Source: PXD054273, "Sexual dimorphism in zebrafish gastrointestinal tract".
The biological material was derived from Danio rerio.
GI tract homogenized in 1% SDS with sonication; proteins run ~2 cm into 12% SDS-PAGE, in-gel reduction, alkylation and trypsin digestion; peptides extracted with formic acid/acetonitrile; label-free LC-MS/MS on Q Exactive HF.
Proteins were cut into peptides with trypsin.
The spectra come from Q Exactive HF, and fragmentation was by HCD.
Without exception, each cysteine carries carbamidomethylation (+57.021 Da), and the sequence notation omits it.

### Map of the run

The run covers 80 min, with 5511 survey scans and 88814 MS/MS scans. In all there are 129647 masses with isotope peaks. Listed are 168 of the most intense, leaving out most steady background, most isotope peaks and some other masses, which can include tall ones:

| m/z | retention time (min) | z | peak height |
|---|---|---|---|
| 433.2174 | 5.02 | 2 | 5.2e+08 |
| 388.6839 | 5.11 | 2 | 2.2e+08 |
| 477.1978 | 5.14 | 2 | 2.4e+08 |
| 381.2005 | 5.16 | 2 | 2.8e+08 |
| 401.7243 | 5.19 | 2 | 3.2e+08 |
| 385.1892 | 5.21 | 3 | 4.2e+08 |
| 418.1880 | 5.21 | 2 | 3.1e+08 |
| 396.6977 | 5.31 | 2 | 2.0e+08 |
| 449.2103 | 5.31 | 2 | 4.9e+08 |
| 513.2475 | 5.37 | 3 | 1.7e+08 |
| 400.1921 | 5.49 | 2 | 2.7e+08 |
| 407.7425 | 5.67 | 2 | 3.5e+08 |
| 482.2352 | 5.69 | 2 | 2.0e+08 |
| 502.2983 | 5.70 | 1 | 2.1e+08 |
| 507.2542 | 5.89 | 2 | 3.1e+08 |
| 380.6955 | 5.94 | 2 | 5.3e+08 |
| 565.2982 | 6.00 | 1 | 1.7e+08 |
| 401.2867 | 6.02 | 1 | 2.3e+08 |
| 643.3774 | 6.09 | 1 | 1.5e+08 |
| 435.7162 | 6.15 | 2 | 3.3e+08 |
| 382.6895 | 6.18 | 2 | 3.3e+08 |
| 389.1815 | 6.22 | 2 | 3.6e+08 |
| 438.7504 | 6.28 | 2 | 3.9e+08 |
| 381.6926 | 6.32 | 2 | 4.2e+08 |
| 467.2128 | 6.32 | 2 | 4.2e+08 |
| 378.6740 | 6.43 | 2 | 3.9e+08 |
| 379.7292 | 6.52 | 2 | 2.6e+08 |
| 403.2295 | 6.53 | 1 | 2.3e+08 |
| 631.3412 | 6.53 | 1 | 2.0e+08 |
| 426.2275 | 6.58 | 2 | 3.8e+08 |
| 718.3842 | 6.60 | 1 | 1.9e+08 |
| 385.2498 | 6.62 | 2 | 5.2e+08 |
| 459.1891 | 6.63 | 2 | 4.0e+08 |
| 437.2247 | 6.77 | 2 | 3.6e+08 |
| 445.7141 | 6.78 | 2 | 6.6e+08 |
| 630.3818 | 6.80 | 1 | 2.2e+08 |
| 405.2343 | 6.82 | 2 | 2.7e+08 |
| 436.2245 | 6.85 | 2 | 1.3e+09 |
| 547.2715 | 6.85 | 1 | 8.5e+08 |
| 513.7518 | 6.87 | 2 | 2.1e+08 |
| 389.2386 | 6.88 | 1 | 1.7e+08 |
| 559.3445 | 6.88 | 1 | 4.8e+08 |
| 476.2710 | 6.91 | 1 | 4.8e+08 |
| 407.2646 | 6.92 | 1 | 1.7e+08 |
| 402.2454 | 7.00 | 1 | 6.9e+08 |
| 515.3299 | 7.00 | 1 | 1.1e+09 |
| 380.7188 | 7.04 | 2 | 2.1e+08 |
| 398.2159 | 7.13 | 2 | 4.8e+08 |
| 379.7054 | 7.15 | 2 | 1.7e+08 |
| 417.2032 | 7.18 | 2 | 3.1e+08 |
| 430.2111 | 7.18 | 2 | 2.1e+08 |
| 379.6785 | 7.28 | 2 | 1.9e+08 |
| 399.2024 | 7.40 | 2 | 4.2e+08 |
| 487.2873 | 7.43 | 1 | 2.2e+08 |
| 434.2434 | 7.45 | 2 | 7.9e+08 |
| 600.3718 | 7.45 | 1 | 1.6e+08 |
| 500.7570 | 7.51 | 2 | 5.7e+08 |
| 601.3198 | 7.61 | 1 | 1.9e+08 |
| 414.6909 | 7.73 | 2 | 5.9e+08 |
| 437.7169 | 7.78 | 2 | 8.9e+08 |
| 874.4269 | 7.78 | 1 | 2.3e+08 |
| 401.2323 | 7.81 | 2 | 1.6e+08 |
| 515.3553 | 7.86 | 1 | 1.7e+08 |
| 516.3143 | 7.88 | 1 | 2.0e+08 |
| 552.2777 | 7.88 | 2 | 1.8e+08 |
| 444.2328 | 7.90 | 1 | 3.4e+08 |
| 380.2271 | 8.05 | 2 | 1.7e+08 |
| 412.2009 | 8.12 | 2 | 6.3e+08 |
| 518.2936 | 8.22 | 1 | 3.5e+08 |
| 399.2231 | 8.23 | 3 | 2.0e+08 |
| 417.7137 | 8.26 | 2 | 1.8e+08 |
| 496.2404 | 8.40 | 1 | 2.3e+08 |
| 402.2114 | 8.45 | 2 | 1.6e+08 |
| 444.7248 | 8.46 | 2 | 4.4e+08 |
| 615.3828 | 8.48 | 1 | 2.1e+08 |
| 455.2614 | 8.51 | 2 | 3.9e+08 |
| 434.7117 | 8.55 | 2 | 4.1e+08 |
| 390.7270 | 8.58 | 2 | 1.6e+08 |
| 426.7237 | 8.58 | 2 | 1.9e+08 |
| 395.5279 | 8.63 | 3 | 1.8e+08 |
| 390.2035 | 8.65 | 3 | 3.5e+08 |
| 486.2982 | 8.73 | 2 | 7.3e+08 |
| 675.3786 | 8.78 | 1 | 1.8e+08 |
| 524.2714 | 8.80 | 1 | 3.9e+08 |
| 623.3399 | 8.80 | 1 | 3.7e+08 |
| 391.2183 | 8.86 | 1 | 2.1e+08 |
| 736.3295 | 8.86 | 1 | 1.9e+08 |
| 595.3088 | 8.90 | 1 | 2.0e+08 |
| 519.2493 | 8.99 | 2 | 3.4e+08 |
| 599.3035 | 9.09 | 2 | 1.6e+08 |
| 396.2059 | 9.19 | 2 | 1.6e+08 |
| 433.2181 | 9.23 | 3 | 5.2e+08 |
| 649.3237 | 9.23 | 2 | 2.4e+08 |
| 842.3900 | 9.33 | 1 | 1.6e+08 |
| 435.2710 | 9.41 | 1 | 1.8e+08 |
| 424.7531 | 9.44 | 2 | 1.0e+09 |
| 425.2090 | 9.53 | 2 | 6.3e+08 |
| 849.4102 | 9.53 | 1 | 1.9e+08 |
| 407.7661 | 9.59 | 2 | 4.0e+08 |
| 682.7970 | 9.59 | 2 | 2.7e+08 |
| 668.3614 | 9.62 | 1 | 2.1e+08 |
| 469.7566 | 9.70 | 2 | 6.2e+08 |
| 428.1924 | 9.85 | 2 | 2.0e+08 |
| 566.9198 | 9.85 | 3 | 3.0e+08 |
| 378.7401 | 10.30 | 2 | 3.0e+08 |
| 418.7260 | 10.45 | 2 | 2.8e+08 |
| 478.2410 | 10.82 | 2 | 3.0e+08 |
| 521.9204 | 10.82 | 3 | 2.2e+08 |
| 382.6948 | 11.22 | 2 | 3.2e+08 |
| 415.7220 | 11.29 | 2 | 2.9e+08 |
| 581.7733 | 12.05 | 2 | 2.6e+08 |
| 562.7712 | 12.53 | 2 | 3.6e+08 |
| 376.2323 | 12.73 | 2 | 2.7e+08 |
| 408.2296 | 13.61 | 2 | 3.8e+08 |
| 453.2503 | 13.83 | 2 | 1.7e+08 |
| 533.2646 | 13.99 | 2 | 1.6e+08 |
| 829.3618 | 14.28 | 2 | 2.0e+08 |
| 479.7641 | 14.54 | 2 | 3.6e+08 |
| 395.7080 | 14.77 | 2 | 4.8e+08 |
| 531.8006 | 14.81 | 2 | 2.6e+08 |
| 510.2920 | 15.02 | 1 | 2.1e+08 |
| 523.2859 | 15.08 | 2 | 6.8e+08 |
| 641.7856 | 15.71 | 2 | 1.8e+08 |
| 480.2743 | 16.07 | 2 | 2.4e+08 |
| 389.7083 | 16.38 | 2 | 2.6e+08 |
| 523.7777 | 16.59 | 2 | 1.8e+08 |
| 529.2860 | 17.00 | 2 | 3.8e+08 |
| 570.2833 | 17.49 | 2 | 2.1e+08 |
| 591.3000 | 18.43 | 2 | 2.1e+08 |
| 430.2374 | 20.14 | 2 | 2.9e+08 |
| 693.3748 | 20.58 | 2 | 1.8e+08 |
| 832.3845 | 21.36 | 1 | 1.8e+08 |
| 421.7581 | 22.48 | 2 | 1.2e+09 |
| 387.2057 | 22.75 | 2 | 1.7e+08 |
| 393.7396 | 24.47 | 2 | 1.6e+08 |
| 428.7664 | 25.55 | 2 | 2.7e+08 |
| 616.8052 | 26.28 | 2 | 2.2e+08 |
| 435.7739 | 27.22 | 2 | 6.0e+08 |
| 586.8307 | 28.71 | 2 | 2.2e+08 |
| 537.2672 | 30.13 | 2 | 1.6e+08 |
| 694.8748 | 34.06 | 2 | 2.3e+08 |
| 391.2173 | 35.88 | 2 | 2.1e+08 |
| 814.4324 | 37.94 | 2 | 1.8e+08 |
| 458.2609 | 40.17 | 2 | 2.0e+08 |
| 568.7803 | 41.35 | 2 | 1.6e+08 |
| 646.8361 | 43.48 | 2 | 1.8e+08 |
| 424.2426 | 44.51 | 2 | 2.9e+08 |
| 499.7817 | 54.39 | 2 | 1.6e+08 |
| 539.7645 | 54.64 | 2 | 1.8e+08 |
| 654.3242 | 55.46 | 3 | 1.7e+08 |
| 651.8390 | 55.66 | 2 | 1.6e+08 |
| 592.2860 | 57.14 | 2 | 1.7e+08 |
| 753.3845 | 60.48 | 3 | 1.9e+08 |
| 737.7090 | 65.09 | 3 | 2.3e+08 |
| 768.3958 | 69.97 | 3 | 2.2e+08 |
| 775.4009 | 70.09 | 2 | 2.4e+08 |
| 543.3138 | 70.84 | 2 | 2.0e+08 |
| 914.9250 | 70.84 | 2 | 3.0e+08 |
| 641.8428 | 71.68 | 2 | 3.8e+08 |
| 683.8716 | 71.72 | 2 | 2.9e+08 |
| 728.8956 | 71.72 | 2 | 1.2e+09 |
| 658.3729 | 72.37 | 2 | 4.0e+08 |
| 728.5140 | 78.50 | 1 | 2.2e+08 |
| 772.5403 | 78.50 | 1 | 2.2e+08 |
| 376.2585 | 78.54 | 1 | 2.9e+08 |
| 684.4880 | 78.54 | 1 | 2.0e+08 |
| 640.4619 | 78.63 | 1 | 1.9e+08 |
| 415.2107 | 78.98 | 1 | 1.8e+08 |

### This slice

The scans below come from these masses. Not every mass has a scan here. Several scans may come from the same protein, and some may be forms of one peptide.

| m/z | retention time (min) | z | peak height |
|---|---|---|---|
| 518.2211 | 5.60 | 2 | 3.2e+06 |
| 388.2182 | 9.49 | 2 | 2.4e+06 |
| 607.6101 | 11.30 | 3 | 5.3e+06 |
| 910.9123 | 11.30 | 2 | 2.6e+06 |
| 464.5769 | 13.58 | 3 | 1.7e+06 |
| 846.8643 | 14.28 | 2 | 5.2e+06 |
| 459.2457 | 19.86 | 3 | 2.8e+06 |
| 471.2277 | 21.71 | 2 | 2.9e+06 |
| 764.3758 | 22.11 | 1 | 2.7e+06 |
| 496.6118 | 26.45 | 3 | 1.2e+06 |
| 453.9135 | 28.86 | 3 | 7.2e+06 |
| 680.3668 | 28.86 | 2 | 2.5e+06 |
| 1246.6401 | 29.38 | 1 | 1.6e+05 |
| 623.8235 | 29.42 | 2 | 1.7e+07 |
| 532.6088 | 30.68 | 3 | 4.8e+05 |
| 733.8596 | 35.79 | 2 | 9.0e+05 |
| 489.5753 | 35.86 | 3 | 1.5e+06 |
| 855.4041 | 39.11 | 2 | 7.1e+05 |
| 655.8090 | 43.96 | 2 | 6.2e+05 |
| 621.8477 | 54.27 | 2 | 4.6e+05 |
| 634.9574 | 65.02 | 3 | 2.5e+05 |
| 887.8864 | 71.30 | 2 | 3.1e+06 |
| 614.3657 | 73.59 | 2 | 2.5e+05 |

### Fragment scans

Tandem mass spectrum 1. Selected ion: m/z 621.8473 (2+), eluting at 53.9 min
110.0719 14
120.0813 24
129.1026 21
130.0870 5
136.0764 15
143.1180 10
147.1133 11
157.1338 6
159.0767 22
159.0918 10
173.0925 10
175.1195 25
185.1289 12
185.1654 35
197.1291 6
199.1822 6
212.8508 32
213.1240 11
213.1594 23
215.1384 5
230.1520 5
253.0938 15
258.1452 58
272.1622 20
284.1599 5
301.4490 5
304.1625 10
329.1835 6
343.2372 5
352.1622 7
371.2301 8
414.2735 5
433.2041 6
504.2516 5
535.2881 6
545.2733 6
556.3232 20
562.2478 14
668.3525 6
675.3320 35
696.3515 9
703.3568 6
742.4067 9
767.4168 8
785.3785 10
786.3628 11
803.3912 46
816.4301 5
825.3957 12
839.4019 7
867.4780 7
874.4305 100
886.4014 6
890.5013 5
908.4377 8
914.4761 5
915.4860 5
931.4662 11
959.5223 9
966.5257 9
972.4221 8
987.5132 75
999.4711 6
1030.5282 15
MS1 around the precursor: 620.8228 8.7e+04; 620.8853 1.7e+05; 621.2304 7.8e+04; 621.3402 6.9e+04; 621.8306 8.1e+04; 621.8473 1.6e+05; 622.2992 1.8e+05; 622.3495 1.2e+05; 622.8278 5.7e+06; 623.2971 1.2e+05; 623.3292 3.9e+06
Hits:
  LVVDLM[Oxidation]PNGLR, probability 0.90
Protein: Sodium/glucose cotransporter 1 (slc5a1, Q6NWE6)
Peak annotations: y1 at 175.1195, a2 at 185.1654, b2 at 213.1594, y5 at 556.3232, y6 at 703.3568, y7 at 816.4301, y8 at 931.4662, y9 at 1030.5282
Looks chimeric with: TGVLAQLEEER (2+), giving b2 at 159.0767, b3 at 258.1452, y2 at 304.1625, b4 at 371.2301, y3 at 433.2041, y4 at 562.2478, y5 at 675.3320, y6 at 803.3912, y7 at 874.4305, y8 at 987.5132

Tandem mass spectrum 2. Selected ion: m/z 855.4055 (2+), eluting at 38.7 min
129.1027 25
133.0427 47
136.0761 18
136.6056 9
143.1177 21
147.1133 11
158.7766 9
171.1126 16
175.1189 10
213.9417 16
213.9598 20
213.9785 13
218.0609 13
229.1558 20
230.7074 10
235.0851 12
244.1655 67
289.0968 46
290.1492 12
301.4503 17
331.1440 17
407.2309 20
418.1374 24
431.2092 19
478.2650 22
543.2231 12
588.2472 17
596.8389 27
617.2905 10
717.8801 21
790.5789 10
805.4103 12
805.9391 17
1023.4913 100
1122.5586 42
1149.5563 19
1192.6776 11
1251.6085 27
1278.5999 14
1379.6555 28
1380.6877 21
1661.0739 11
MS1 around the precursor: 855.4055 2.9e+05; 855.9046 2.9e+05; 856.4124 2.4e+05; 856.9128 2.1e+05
Hits:
  AVCGAEVGCTNIAYPK, probability 0.99
Protein: Sodium/glucose cotransporter 1 (slc5a1, Q6NWE6)
Peak annotations: y1-H2O at 129.1027, immonium C(cam) at 133.0427, immonium Y at 136.0761, a2 at 143.1177, y1 at 147.1133, b2 at 171.1126, internal-CG at 218.0609, y2 at 244.1655, internal-CGA at 289.0968, b3 at 331.1440, y3 at 407.2309, internal-CGAE at 418.1374, y4 at 478.2650, b6 at 588.2472, y9 at 1023.4913, y10 at 1122.5586, y11 at 1251.6085, y13 at 1379.6555

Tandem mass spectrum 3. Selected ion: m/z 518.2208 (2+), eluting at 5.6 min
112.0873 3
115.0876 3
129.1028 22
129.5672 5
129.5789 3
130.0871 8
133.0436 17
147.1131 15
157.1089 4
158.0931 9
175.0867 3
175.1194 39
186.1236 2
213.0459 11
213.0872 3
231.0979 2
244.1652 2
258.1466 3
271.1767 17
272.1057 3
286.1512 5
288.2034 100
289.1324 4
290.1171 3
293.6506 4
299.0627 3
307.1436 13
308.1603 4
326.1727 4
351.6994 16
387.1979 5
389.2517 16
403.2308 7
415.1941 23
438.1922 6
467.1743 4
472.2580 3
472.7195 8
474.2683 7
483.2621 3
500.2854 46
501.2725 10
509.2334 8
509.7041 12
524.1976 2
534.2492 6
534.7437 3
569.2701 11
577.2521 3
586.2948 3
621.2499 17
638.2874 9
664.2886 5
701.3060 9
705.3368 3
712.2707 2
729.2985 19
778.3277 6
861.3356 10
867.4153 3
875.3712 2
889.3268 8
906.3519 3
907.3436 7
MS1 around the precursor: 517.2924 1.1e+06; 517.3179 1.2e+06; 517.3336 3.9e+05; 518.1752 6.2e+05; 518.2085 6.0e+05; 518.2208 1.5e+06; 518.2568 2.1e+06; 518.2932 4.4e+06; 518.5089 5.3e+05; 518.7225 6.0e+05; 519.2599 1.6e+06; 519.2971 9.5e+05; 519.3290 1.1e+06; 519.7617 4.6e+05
Hits:
  REEPGCCK, probability 0.99
Protein: Sodium/glucose cotransporter 1 (slc5a1, Q6NWE6)
Peak annotations: immonium R-NH3 at 112.0873, y1-H2O at 129.1028, y1-NH3 at 130.0871, immonium C(cam) at 133.0436, y1 at 147.1131, b2 at 286.1512, y2-H2O at 289.1324, y2-NH3 at 290.1171, y2 at 307.1436, a3 at 387.1979, b3 at 415.1941, y3 at 467.1743, precursor-NH3 2+ at 509.7041, y4 at 524.1976, b5 at 569.2701, y5 at 621.2499, a6 at 701.3060, b6-NH3 at 712.2707, b6 at 729.2985, a7 at 861.3356, b7 at 889.3268

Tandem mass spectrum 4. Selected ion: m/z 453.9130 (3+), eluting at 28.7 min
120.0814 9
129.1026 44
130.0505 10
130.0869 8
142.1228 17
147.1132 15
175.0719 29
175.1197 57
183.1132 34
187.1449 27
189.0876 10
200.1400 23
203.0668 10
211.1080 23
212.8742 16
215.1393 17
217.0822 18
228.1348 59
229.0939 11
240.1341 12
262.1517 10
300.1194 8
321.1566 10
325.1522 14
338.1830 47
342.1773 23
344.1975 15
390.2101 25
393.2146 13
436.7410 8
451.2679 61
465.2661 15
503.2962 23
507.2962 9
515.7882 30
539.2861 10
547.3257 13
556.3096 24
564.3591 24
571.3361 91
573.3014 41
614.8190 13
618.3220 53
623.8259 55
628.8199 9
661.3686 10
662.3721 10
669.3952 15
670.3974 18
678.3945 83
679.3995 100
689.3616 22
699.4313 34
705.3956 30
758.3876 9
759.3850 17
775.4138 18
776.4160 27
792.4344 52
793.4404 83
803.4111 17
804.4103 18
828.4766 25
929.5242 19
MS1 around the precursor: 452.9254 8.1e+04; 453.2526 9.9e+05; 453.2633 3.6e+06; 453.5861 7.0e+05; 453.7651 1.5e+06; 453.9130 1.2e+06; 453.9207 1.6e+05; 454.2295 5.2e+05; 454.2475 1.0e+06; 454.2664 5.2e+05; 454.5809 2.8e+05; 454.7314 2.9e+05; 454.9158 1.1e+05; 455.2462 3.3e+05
Hits:
  LTDTTEKPLWR, probability 0.99
Protein: Sodium/glucose cotransporter 1 (slc5a1, Q6NWE6)
Peak annotations: y1 at 175.1197, a2 at 187.1449, b2 at 215.1393, y8 3+ at 344.1975, y7 2+ at 465.2661, y8 2+ at 515.7882, y4 at 571.3361, y9 2+ at 573.3014, y10-H2O 2+ at 614.8190, y10 2+ at 623.8259, y5 at 699.4313, y6 at 828.4766, y7 at 929.5242
Looks chimeric with: LNNLIYR (2+), giving b2 at 228.1348, y2 at 338.1830, b3 at 342.1773, y3 at 451.2679, y5 at 678.3945, y6 at 792.4344

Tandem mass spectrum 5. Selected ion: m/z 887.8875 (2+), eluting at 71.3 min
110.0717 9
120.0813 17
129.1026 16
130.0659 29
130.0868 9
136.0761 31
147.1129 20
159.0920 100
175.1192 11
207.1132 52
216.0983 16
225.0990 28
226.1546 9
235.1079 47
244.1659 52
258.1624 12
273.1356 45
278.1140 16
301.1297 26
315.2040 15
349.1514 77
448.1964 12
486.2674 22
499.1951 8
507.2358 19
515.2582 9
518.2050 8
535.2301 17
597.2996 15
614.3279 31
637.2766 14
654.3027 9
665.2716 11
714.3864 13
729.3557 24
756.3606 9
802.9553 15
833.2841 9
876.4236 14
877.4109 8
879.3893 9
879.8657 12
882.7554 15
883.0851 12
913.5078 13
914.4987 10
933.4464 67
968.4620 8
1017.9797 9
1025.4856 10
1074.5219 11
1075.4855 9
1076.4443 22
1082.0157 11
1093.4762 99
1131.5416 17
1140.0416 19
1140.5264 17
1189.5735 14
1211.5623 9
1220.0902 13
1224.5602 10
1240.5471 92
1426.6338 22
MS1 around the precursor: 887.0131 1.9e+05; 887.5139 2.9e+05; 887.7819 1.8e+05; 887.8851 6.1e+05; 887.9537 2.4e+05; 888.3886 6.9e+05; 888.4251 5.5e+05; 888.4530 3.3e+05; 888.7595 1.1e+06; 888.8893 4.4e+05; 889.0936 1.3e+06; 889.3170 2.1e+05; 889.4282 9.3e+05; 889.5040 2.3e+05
Hits:
  AYNWFCGFDQGNAPK, probability 0.99
Protein: Sodium/glucose cotransporter 1 (slc5a1, Q6NWE6)
Peak annotations: immonium F at 120.0813, y1-H2O at 129.1026, y1-NH3 at 130.0868, immonium Y at 136.0761, y1 at 147.1129, immonium W at 159.0920, a2 at 207.1132, y2-H2O at 226.1546, b2 at 235.1079, y2 at 244.1659, internal-NW-CO at 273.1356, internal-YN at 278.1140, internal-NW at 301.1297, y3 at 315.2040, b3 at 349.1514, internal-NWF at 448.1964, y5 at 486.2674, a4 at 507.2358, b4-NH3 at 518.2050, b4 at 535.2301, y6-NH3 at 597.2996, y6 at 614.3279, b5-NH3 at 665.2716, y7 at 729.3557, y8 at 876.4236, y9 at 933.4464, y10-NH3 at 1076.4443, y10 at 1093.4762, y11 at 1240.5471, y12 at 1426.6338

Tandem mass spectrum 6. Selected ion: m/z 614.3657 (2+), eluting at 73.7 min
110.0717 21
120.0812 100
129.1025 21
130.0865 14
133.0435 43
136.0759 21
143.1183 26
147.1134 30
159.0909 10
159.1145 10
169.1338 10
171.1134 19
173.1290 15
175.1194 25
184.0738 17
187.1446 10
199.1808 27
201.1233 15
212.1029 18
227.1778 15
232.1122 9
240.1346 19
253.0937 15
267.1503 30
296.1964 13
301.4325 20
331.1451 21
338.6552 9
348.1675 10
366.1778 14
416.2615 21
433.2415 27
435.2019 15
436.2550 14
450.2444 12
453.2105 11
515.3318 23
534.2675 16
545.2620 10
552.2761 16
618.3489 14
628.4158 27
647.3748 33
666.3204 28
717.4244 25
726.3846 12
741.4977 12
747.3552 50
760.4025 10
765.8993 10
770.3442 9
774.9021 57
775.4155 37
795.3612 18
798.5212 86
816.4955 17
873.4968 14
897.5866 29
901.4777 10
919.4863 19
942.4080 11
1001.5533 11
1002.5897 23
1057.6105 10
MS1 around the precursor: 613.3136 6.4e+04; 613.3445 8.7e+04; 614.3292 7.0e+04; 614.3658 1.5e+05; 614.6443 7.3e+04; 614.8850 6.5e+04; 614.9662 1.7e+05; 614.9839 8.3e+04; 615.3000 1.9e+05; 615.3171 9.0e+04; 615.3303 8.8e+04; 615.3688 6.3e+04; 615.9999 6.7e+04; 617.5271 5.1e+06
Hits:
  GLCVGLLVGLAR, probability 0.99
Protein: Sodium/glucose cotransporter 1 (slc5a1, Q6NWE6)
Peak annotations: immonium C(cam) at 133.0435, a2 at 143.1183, b2 at 171.1134, y1 at 175.1194, b3 at 331.1451, y4 at 416.2615, y5 at 515.3318, y6 at 628.4158, y7 at 741.4977, y8 at 798.5212, y9 at 897.5866, y10 at 1057.6105

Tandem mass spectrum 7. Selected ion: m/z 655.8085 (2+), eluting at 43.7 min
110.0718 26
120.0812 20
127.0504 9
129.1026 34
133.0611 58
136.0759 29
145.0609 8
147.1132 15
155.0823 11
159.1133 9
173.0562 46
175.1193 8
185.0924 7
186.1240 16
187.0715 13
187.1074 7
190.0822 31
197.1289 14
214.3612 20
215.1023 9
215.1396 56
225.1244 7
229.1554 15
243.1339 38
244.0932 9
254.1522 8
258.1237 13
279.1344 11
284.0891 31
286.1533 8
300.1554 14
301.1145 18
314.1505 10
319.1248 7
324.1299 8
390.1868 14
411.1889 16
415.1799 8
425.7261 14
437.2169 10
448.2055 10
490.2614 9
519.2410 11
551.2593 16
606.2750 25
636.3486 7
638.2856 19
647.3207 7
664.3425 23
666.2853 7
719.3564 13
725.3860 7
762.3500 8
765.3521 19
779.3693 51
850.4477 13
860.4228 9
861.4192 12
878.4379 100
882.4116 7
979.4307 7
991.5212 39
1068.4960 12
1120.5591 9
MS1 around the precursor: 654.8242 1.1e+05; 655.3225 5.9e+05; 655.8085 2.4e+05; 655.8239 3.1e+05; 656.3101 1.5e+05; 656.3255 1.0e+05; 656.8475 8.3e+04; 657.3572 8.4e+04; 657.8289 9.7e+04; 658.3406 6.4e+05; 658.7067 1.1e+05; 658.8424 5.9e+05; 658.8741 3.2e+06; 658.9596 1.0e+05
Hits:
  EIADYLSAGKDE, probability 0.99
Protein: IST1 homolog (ist1, Q7ZVT1)
Peak annotations: immonium Y at 136.0759, a2 at 215.1396, b2-H2O at 225.1244, b2 at 243.1339, internal-IAD at 300.1554, b4-H2O at 411.1889, y4 at 448.2055, y5 at 519.2410, y6 at 606.2750, y7 at 719.3564, y8 at 882.4116, y9-H2O at 979.4307, y10 at 1068.4960

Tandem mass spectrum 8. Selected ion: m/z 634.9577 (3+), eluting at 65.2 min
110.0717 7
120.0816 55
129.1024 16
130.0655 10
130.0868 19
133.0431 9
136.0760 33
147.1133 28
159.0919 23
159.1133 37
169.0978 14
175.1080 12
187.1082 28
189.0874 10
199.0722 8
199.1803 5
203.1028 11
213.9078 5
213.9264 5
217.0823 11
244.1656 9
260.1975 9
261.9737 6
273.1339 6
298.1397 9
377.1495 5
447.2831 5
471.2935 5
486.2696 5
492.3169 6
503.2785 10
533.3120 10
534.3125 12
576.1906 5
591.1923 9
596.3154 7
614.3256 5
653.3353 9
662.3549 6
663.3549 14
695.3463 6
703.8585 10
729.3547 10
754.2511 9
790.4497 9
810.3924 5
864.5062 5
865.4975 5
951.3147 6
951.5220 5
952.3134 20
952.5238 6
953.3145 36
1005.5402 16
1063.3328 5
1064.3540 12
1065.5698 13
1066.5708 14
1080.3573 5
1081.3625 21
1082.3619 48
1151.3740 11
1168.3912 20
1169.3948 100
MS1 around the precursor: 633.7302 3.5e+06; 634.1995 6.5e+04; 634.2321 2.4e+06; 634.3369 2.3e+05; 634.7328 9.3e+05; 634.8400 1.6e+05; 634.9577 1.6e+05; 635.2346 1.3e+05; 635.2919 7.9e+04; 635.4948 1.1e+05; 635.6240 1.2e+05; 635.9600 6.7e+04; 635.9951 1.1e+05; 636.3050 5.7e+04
Compared with scan 5, the neutral mass is about 128.09 Da heavier. Shared peaks include scan 5's y1, y2, y5, y6 and y7.
Hits:
  KAYNWFCGFDQGNAPK, probability 0.90
Protein: Sodium/glucose cotransporter 1 (slc5a1, Q6NWE6)
Peak annotations: immonium F at 120.0816, y1-H2O at 129.1024, y1-NH3 at 130.0868, immonium C(cam) at 133.0431, immonium Y at 136.0760, y1 at 147.1133, immonium W at 159.0919, y2 at 244.1656, y5 at 486.2696, y6 at 614.3256, y7 at 729.3547, b6 at 810.3924

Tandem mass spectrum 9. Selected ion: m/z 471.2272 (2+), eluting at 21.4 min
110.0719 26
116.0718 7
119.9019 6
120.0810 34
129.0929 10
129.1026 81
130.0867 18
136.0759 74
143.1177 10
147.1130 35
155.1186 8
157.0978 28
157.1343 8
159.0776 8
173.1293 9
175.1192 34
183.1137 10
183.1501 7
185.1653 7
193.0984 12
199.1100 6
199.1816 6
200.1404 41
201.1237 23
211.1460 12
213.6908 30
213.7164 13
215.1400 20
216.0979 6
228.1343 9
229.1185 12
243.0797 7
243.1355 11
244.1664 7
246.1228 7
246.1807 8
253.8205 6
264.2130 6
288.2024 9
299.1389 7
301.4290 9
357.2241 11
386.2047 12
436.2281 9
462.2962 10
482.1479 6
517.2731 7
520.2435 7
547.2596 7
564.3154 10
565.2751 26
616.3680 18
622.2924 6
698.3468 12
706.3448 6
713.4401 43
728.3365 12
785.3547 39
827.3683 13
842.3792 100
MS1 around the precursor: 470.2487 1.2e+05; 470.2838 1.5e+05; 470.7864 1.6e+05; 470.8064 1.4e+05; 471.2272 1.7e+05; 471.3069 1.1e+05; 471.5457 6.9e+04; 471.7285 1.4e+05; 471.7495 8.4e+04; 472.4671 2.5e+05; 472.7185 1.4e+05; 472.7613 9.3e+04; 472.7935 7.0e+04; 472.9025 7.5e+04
Hits:
  VGGYENFR, probability 0.99
Protein: Sodium/glucose cotransporter 1 (slc5a1, Q6NWE6)
Peak annotations: immonium F at 120.0810, a2 at 129.1026, immonium Y at 136.0759, b2 at 157.0978, y1 at 175.1192, y3 at 436.2281, y4-H2O at 547.2596, y4 at 565.2751, y5 at 728.3365, y6 at 785.3547, y7 at 842.3792

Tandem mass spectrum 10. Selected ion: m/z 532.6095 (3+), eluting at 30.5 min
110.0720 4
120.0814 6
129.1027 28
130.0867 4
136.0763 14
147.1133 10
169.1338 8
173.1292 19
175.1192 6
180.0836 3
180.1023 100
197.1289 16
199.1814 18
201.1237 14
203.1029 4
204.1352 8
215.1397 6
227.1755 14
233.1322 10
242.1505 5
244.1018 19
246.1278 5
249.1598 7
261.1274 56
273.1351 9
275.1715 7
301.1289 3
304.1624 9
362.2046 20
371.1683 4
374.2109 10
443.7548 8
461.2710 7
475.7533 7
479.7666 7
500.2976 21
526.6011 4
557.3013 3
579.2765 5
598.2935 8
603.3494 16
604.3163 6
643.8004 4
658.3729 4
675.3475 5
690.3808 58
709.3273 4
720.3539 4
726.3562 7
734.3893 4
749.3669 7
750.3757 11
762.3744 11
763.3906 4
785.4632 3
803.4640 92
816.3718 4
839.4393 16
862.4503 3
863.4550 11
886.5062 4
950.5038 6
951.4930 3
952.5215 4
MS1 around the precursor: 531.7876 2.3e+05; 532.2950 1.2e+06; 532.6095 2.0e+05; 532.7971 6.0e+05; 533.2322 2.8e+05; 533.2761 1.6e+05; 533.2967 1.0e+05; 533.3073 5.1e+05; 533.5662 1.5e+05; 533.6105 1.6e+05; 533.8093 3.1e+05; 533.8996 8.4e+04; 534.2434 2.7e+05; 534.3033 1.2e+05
Hits:
  KEIADYLSAGKDER as its M+1 isotope, probability 0.75
Protein: IST1 homolog (ist1, Q7ZVT1), if the peptide is right
Peak annotations: immonium Y at 136.0763, y1 at 175.1192, y2 at 304.1624, precursor-NH3 3+ at 526.6011, b5 at 557.3013, y5 at 604.3163, y6 at 675.3475, b6 at 720.3539, y7 at 762.3744

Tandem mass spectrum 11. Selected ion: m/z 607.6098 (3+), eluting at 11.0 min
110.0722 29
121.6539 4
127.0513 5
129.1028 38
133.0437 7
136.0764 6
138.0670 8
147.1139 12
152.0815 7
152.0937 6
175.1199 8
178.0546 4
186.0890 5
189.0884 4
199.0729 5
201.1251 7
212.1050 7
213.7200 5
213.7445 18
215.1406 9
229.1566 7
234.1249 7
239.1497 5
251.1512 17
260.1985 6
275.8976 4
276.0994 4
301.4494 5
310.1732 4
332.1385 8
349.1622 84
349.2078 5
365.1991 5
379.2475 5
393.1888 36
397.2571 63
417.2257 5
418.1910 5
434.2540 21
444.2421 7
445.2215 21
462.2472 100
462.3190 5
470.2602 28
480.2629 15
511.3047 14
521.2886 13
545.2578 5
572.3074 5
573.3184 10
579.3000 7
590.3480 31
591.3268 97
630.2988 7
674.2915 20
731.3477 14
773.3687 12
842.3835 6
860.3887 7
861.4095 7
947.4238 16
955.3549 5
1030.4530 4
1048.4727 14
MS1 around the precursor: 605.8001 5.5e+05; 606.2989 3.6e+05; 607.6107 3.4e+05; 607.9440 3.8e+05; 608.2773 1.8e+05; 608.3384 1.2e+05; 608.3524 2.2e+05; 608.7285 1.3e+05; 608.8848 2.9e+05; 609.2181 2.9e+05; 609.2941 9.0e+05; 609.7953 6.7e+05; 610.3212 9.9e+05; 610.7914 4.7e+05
Hits:
  KAGGACEVTSETCPPEK, probability 0.99
Protein: Cocaine-and amphetamine-regulated transcript protein-like 1 (ly97.3, A0A2R8RTX1)
Peak annotations: y1-H2O at 129.1028, immonium C(cam) at 133.0437, y1 at 147.1139, b3-H2O at 239.1497, y4 at 470.2602, b6 at 545.2578, y5 at 630.2988, b7 at 674.2915, y6 at 731.3477, b8 at 773.3687, y7-H2O at 842.3835, y7 at 860.3887, y8 at 947.4238, y9-H2O at 1030.4530, y9 at 1048.4727

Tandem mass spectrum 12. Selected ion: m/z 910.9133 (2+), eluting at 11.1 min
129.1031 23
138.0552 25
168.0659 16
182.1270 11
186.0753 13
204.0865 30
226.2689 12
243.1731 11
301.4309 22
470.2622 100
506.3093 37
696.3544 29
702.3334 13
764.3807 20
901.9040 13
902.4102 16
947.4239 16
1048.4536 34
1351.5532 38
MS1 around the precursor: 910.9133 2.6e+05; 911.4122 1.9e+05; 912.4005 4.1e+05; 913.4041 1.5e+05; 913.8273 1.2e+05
The same neutral mass as scan 11, at another charge and at about the same time. Recurring here: scan 11's y4, y8 and y9.
Hits:
  KAGGACEVTSETCPPEK, probability 0.60
Protein: Cocaine-and amphetamine-regulated transcript protein-like 1 (ly97.3, A0A2R8RTX1), if the peptide is right
Peak annotations: y1-H2O at 129.1031, b2-H2O at 182.1270, y4 at 470.2622, precursor-H2O 2+ at 901.9040, precursor-NH3 2+ at 902.4102, y8 at 947.4239, y9 at 1048.4536, b13 at 1351.5532

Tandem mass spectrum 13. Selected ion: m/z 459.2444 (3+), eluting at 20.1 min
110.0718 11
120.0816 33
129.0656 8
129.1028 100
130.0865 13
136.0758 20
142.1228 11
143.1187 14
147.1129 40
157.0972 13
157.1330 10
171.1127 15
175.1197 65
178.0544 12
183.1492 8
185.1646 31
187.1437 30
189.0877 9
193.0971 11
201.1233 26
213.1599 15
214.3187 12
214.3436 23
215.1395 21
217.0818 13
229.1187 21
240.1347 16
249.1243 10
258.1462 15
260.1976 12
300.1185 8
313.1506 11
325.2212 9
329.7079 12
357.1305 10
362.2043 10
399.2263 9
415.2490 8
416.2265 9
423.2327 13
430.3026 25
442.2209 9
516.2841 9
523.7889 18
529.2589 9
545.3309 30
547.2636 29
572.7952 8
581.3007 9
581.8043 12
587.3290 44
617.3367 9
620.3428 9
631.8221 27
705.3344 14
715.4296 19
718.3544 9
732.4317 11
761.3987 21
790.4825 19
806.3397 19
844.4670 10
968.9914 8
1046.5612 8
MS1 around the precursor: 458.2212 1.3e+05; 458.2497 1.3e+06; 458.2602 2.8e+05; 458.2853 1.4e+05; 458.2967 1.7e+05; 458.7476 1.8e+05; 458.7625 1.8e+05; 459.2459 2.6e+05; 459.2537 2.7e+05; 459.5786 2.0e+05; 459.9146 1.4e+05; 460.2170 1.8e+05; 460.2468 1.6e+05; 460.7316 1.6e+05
Compared with scan 4, the neutral mass is about 15.99 Da heavier. The peaks in common include scan 4's b2 and y1. Shifted by that mass, divided by the ion's charge: scan 4's y4 to 587.3290, y5 to 715.4296, y6 to 844.4670, y8 2+ to 523.7889, y9 2+ to 581.3007.
Hits:
  LTDTTEKPLW[Oxidation]R, probability 0.50
  LTDTTEKP[Oxidation]LWR, probability 0.20
The peaks do not settle the modification site.
Protein: Sodium/glucose cotransporter 1 (slc5a1, Q6NWE6), if the peptide is right
Peak annotations, taking the likeliest candidate: y1 at 175.1197, a2 at 187.1437, b2 at 215.1395, y8 2+ at 523.7889, y9-NH3 2+ at 572.7952, y9 2+ at 581.3007, y9 2+ iso1 at 581.8043, y4 at 587.3290, y10 2+ at 631.8221, y5 at 715.4296, y6 at 844.4670, y8 at 1046.5612

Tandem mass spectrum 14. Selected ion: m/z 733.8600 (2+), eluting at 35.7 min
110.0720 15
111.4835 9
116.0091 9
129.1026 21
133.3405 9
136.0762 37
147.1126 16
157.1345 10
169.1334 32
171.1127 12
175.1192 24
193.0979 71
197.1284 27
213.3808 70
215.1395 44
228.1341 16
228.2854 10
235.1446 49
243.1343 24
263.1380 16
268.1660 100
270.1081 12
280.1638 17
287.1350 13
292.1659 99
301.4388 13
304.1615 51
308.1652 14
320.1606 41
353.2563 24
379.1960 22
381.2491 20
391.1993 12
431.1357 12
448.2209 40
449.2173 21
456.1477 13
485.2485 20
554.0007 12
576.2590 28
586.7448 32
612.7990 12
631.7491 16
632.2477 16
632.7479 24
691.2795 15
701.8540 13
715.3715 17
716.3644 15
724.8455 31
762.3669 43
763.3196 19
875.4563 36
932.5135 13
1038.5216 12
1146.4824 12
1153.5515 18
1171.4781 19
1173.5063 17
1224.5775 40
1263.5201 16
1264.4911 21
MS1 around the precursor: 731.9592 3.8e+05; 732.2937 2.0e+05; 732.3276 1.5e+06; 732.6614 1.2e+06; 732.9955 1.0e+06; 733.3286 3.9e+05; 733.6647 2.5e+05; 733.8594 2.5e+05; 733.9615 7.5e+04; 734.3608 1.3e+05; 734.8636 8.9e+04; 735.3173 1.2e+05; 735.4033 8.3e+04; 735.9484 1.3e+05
Relative to scan 7, the neutral mass is about 156.10 Da heavier. Recurring here: scan 7's b2. Shifted by that mass: scan 7's y6 to 762.3669 (y7 here), y7 to 875.4563 (y8 here), y8 to 1038.5216 (y9 here), y10 to 1224.5775 (y11 here).
Hits:
  EIADYLSAGKDER, probability 0.98
Protein: IST1 homolog (ist1, Q7ZVT1)
Peak annotations: immonium Y at 136.0762, y1 at 175.1192, a2 at 215.1395, b2 at 243.1343, y2-NH3 at 287.1350, y2 at 304.1615, y11 2+ at 612.7990, precursor-H2O 2+ at 724.8455, y7 at 762.3669, y8 at 875.4563, y9 at 1038.5216, y10 at 1153.5515, y11 at 1224.5775

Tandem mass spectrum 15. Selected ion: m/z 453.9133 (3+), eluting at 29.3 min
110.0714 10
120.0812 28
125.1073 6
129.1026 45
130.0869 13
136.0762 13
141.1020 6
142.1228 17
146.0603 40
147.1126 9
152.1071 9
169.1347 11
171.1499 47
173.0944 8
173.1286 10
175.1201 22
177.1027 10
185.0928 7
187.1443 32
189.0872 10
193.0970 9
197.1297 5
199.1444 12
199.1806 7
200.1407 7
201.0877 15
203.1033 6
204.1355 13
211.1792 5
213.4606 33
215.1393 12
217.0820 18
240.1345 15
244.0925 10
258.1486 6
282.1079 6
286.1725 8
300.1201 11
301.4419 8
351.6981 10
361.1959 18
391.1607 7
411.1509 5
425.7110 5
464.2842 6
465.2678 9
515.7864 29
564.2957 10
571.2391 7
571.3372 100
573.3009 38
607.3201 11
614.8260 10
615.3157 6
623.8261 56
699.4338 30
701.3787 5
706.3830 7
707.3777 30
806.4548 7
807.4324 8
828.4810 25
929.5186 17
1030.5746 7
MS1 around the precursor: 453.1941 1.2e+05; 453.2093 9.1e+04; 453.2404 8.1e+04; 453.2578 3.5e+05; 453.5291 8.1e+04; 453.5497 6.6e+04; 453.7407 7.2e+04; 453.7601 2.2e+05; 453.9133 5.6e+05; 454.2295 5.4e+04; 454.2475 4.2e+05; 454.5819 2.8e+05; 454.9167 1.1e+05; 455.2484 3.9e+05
Same precursor as scan 4. The peaks in common include scan 4's y4, y5, y6, y7, y7 2+, y8 2+, y9 2+ and y10 2+.
Hits:
  LTDTTEKPLWR, probability 0.99
Protein: Sodium/glucose cotransporter 1 (slc5a1, Q6NWE6)
Peak annotations: y1 at 175.1201, internal-TT-H2O at 185.0928, a2 at 187.1443, internal-TD-CO at 189.0872, b2-H2O at 197.1297, internal-TT at 203.1033, b2 at 215.1393, internal-TD at 217.0820, y4 2+ at 286.1725, y2 at 361.1959, y7 2+ at 465.2678, y8 2+ at 515.7864, y9-H2O 2+ at 564.2957, y4 at 571.3372, y9 2+ at 573.3009, y10-H2O 2+ at 614.8260, y10-NH3 2+ at 615.3157, y10 2+ at 623.8261, y5 at 699.4338, y6 at 828.4810, y7 at 929.5186, y8 at 1030.5746

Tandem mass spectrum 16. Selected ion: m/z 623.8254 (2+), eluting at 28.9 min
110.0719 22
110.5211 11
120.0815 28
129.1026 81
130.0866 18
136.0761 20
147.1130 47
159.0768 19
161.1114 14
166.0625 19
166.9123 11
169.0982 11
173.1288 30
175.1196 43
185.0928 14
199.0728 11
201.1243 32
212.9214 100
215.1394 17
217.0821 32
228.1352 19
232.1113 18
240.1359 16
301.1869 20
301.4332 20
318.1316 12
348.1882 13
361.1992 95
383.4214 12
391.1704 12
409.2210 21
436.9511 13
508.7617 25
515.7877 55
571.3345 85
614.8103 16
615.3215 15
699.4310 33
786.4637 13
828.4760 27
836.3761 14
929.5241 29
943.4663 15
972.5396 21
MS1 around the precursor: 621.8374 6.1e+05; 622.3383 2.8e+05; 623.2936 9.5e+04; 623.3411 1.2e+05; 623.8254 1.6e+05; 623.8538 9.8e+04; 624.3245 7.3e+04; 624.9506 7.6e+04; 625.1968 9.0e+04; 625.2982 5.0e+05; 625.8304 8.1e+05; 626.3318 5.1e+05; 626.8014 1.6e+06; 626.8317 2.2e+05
Relative to scan 4, this peptide measures about 113.08 Da lighter. Shared peaks include that scan's y1, y4, y5, y6, y7 and y8 2+.
Hits:
  TDTTEKPLWR, probability 0.99
Protein: Sodium/glucose cotransporter 1 (slc5a1, Q6NWE6)
Peak annotations: y1 at 175.1196, b2-H2O at 199.0728, b2 at 217.0821, b3 at 318.1316, y2 at 361.1992, y8 2+ at 515.7877, y4 at 571.3345, y5 at 699.4310, y6 at 828.4760, y7 at 929.5241

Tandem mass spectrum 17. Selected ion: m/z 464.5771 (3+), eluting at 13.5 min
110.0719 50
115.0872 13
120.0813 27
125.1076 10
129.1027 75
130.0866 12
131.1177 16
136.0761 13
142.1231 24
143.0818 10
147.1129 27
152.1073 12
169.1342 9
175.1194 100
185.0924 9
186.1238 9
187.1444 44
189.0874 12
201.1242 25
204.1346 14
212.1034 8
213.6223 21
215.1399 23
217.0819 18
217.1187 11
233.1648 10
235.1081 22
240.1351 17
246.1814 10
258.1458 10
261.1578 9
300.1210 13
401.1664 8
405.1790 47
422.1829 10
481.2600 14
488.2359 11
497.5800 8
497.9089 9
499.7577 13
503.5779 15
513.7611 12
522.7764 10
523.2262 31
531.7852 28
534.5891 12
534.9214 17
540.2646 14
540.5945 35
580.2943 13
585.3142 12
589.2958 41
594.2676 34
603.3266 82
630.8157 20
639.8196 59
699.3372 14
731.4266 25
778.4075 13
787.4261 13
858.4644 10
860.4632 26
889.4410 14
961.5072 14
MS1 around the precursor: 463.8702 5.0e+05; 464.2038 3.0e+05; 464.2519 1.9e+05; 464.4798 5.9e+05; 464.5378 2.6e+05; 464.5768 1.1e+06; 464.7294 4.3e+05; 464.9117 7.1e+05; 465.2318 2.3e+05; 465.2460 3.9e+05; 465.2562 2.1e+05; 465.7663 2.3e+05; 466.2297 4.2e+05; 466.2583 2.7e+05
Against scan 15, the neutral mass is about 31.99 Da heavier. The peaks in common include scan 15's b2 and y1. Shifted by that mass, divided by the ion's charge: that scan's y4 to 603.3266, y5 to 731.4266, y6 to 860.4632, y7 to 961.5072, y7 2+ to 481.2600.
Hits:
  LTDTTEKPLW[Dioxidation]R, probability 0.85
Protein: Sodium/glucose cotransporter 1 (slc5a1, Q6NWE6)
Peak annotations: y1 at 175.1194, a2 at 187.1444, b2 at 215.1399, y7 2+ at 481.2600, y8-H2O 2+ at 522.7764, y8 2+ at 531.7852, y9-H2O 2+ at 580.2943, y4-H2O at 585.3142, y9 2+ at 589.2958, y4 at 603.3266, y10-H2O 2+ at 630.8157, y10 2+ at 639.8196, y5 at 731.4266, y6 at 860.4632, y7 at 961.5072

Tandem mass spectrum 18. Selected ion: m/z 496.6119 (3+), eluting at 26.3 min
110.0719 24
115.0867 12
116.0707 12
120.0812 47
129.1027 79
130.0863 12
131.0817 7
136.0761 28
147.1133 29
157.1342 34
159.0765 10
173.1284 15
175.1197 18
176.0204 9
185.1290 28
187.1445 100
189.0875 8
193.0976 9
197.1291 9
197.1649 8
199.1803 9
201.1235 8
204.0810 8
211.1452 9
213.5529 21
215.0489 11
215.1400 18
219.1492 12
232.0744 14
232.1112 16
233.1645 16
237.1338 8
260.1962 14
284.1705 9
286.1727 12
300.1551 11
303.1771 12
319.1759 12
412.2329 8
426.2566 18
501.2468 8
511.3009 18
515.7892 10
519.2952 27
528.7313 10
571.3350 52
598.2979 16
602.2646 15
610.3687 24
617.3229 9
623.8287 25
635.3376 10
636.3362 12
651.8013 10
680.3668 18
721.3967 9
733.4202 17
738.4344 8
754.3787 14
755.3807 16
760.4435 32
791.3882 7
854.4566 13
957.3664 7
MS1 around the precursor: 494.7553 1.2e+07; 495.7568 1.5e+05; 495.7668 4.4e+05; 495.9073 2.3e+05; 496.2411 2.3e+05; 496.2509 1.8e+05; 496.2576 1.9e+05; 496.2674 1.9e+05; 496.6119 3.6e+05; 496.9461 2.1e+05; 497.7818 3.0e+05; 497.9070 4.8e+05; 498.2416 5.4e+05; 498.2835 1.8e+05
Against scan 15, this peptide measures about 128.10 Da heavier. Recurring here: scan 15's y1, y4, y4 2+, y8 2+ and y10 2+.
Hits:
  KLTDTTEKPLWR, probability 0.85
Protein: Sodium/glucose cotransporter 1 (slc5a1, Q6NWE6)
Peak annotations: y1 at 175.1197, y4 2+ at 286.1727, y8 2+ at 515.7892, y4 at 571.3350, y10 2+ at 623.8287, y11 2+ at 680.3668

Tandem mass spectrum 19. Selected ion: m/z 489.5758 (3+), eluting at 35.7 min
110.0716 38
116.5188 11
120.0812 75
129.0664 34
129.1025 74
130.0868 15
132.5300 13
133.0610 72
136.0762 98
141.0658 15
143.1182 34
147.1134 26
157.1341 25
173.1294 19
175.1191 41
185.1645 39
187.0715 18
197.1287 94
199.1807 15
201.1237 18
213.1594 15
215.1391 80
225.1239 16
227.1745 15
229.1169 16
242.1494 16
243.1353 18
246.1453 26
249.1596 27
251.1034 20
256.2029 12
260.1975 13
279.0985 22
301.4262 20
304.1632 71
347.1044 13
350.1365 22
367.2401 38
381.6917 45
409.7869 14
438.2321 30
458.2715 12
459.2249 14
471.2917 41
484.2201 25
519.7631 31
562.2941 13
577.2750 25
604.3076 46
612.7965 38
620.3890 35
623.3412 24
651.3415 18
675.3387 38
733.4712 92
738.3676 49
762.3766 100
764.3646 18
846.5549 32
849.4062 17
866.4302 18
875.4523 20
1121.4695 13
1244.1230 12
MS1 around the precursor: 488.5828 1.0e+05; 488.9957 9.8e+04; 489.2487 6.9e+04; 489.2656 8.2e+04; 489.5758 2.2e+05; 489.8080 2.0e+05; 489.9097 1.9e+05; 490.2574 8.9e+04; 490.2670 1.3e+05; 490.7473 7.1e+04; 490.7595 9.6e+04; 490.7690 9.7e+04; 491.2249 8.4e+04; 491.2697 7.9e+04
The same neutral mass as scan 14, in a different charge state and at about the same time. Recurring here: that scan's b2, y1, y2, y7, y8 and y11 2+.
Hits:
  EIADYLSAGKDER, probability 0.99
Protein: IST1 homolog (ist1, Q7ZVT1)
Peak annotations: immonium Y at 136.0762, y1 at 175.1191, a2 at 215.1391, b2-H2O at 225.1239, b2 at 243.1353, y2 at 304.1632, internal-ADY at 350.1365, y7 2+ at 381.6917, y8 2+ at 438.2321, y9 2+ at 519.7631, y10 2+ at 577.2750, y5 at 604.3076, y11 2+ at 612.7965, y6 at 675.3387, y7 at 762.3766, y8 at 875.4523

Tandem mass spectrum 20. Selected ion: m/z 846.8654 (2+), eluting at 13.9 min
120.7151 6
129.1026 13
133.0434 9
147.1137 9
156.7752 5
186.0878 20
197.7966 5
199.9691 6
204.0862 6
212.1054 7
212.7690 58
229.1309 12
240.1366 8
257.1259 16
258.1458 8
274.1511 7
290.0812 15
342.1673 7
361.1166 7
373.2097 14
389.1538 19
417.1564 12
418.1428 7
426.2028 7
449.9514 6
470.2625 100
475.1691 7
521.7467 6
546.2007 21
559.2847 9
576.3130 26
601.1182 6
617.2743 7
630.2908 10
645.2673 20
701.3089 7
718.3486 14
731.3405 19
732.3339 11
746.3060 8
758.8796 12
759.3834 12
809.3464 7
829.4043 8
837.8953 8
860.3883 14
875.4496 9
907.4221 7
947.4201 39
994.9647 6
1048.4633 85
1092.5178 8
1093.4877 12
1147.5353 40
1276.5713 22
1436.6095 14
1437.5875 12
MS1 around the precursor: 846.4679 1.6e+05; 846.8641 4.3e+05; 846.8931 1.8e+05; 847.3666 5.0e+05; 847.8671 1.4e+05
Compared with scan 11, this peptide measures about 128.09 Da lighter. Recurring here: scan 11's y1, y4, y5, y6, y7, y8 and y9. Moved by the same mass: that scan's b6 to 417.1564 (b5 here), b7 to 546.2007 (b6 here), b8 to 645.2673 (b7 here).
Hits:
  AGGACEVTSETCPPEK, probability 0.99
Protein: Cocaine-and amphetamine-regulated transcript protein-like 1 (ly97.3, A0A2R8RTX1)
Peak annotations: y1-H2O at 129.1026, immonium C(cam) at 133.0434, y1 at 147.1137, b3 at 186.0878, a4 at 229.1309, b4 at 257.1259, y2-H2O at 258.1458, internal-CE at 290.0812, internal-ACE at 361.1166, y3 at 373.2097, b5 at 417.1564, internal-GACE at 418.1428, y4 at 470.2625, b6 at 546.2007, a7 at 617.2743, y5 at 630.2908, b7 at 645.2673, y6 at 731.3405, y7 at 860.3883, y8 at 947.4201, y9 at 1048.4633, y10 at 1147.5353, y11 at 1276.5713, y12 at 1436.6095

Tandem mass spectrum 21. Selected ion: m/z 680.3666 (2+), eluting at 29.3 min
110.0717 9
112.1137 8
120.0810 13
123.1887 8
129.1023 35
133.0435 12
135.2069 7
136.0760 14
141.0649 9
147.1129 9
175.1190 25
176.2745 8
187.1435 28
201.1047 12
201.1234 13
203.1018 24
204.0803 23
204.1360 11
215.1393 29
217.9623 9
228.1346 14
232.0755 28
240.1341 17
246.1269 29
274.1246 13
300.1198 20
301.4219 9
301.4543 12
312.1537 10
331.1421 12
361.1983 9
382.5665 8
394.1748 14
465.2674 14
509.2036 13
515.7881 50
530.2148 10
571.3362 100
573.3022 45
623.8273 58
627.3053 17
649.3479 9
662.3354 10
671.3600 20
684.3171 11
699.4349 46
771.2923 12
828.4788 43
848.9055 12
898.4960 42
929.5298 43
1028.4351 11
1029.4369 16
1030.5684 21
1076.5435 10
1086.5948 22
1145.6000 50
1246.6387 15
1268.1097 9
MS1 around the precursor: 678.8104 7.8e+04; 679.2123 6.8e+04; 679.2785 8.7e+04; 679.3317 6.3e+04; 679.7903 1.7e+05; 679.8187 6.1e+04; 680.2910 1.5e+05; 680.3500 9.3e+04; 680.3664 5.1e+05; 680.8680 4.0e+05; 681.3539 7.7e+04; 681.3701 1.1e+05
Same neutral mass as scan 15, in a different charge state and at about the same time. Recurring here: that scan's y5, y6, y7, y7 2+, y8, y8 2+, y9 2+ and y10 2+.
Hits:
  LTDTTEKPLWR, probability 0.99
Protein: Sodium/glucose cotransporter 1 (slc5a1, Q6NWE6)
Peak annotations: y1 at 175.1190, a2 at 187.1435, internal-TT at 203.1018, b2 at 215.1393, b3-H2O at 312.1537, y2 at 361.1983, y7 2+ at 465.2674, y8 2+ at 515.7881, y4 at 571.3362, y9 2+ at 573.3022, y10 2+ at 623.8273, precursor-H2O 2+ at 671.3600, y5 at 699.4349, y6 at 828.4788, y7 at 929.5298, y8 at 1030.5684, y9 at 1145.6000, y10 at 1246.6387

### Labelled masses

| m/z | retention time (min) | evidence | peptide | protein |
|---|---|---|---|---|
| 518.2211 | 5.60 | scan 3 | REEPGCCK | slc5a1 |
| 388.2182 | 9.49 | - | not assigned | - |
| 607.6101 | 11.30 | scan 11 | KAGGACEVTSETCPPEK | ly97.3 |
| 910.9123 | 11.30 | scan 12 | KAGGACEVTSETCPPEK (uncertain) | ly97.3, if the peptide is right |
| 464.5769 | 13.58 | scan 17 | LTDTTEKPLW[Dioxidation]R | slc5a1 |
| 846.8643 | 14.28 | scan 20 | AGGACEVTSETCPPEK | ly97.3 |
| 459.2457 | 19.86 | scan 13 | LTDTTEKPLW[Oxidation]R (uncertain) | slc5a1, if the peptide is right |
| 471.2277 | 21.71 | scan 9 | VGGYENFR | slc5a1 |
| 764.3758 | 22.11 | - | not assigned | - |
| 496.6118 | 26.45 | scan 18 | KLTDTTEKPLWR | slc5a1 |
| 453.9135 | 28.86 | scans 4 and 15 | LTDTTEKPLWR | slc5a1 |
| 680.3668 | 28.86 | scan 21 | LTDTTEKPLWR | slc5a1 |
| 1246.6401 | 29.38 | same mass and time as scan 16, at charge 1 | TDTTEKPLWR | slc5a1 |
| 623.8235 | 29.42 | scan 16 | TDTTEKPLWR | slc5a1 |
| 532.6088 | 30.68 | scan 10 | KEIADYLSAGKDER as its M+1 isotope (uncertain) | ist1, if the peptide is right |
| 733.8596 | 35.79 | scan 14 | EIADYLSAGKDER | ist1 |
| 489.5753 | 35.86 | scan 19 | EIADYLSAGKDER | ist1 |
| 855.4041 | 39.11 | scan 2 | AVCGAEVGCTNIAYPK | slc5a1 |
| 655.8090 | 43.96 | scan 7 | EIADYLSAGKDE | ist1 |
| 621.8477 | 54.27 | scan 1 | LVVDLM[Oxidation]PNGLR | slc5a1 |
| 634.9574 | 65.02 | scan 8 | KAYNWFCGFDQGNAPK | slc5a1 |
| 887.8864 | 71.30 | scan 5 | AYNWFCGFDQGNAPK | slc5a1 |
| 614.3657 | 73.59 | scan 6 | GLCVGLLVGLAR | slc5a1 |

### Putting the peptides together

- Scans 1, 2, 3, 4, 5, 6, 8, 9, 15, 16, 17, 18 and 21: 10 peptides of Sodium/glucose cotransporter 1 (slc5a1, Q6NWE6). These scans cover residues 226-233, 350-376, 485-496, 590-613 and 625-636 of its 658 residues. Scan 13 may belong here too.
- Scans 7, 14 and 19: 2 peptides of IST1 homolog (ist1, Q7ZVT1). These scans cover residues 39-51 of its 354 residues. Scan 10 may belong here too.
- Scans 11 and 20: 2 peptides of Cocaine-and amphetamine-regulated transcript protein-like 1 (ly97.3, A0A2R8RTX1). These scans cover residues 30-46 of its 94 residues. Scan 12 may belong here too.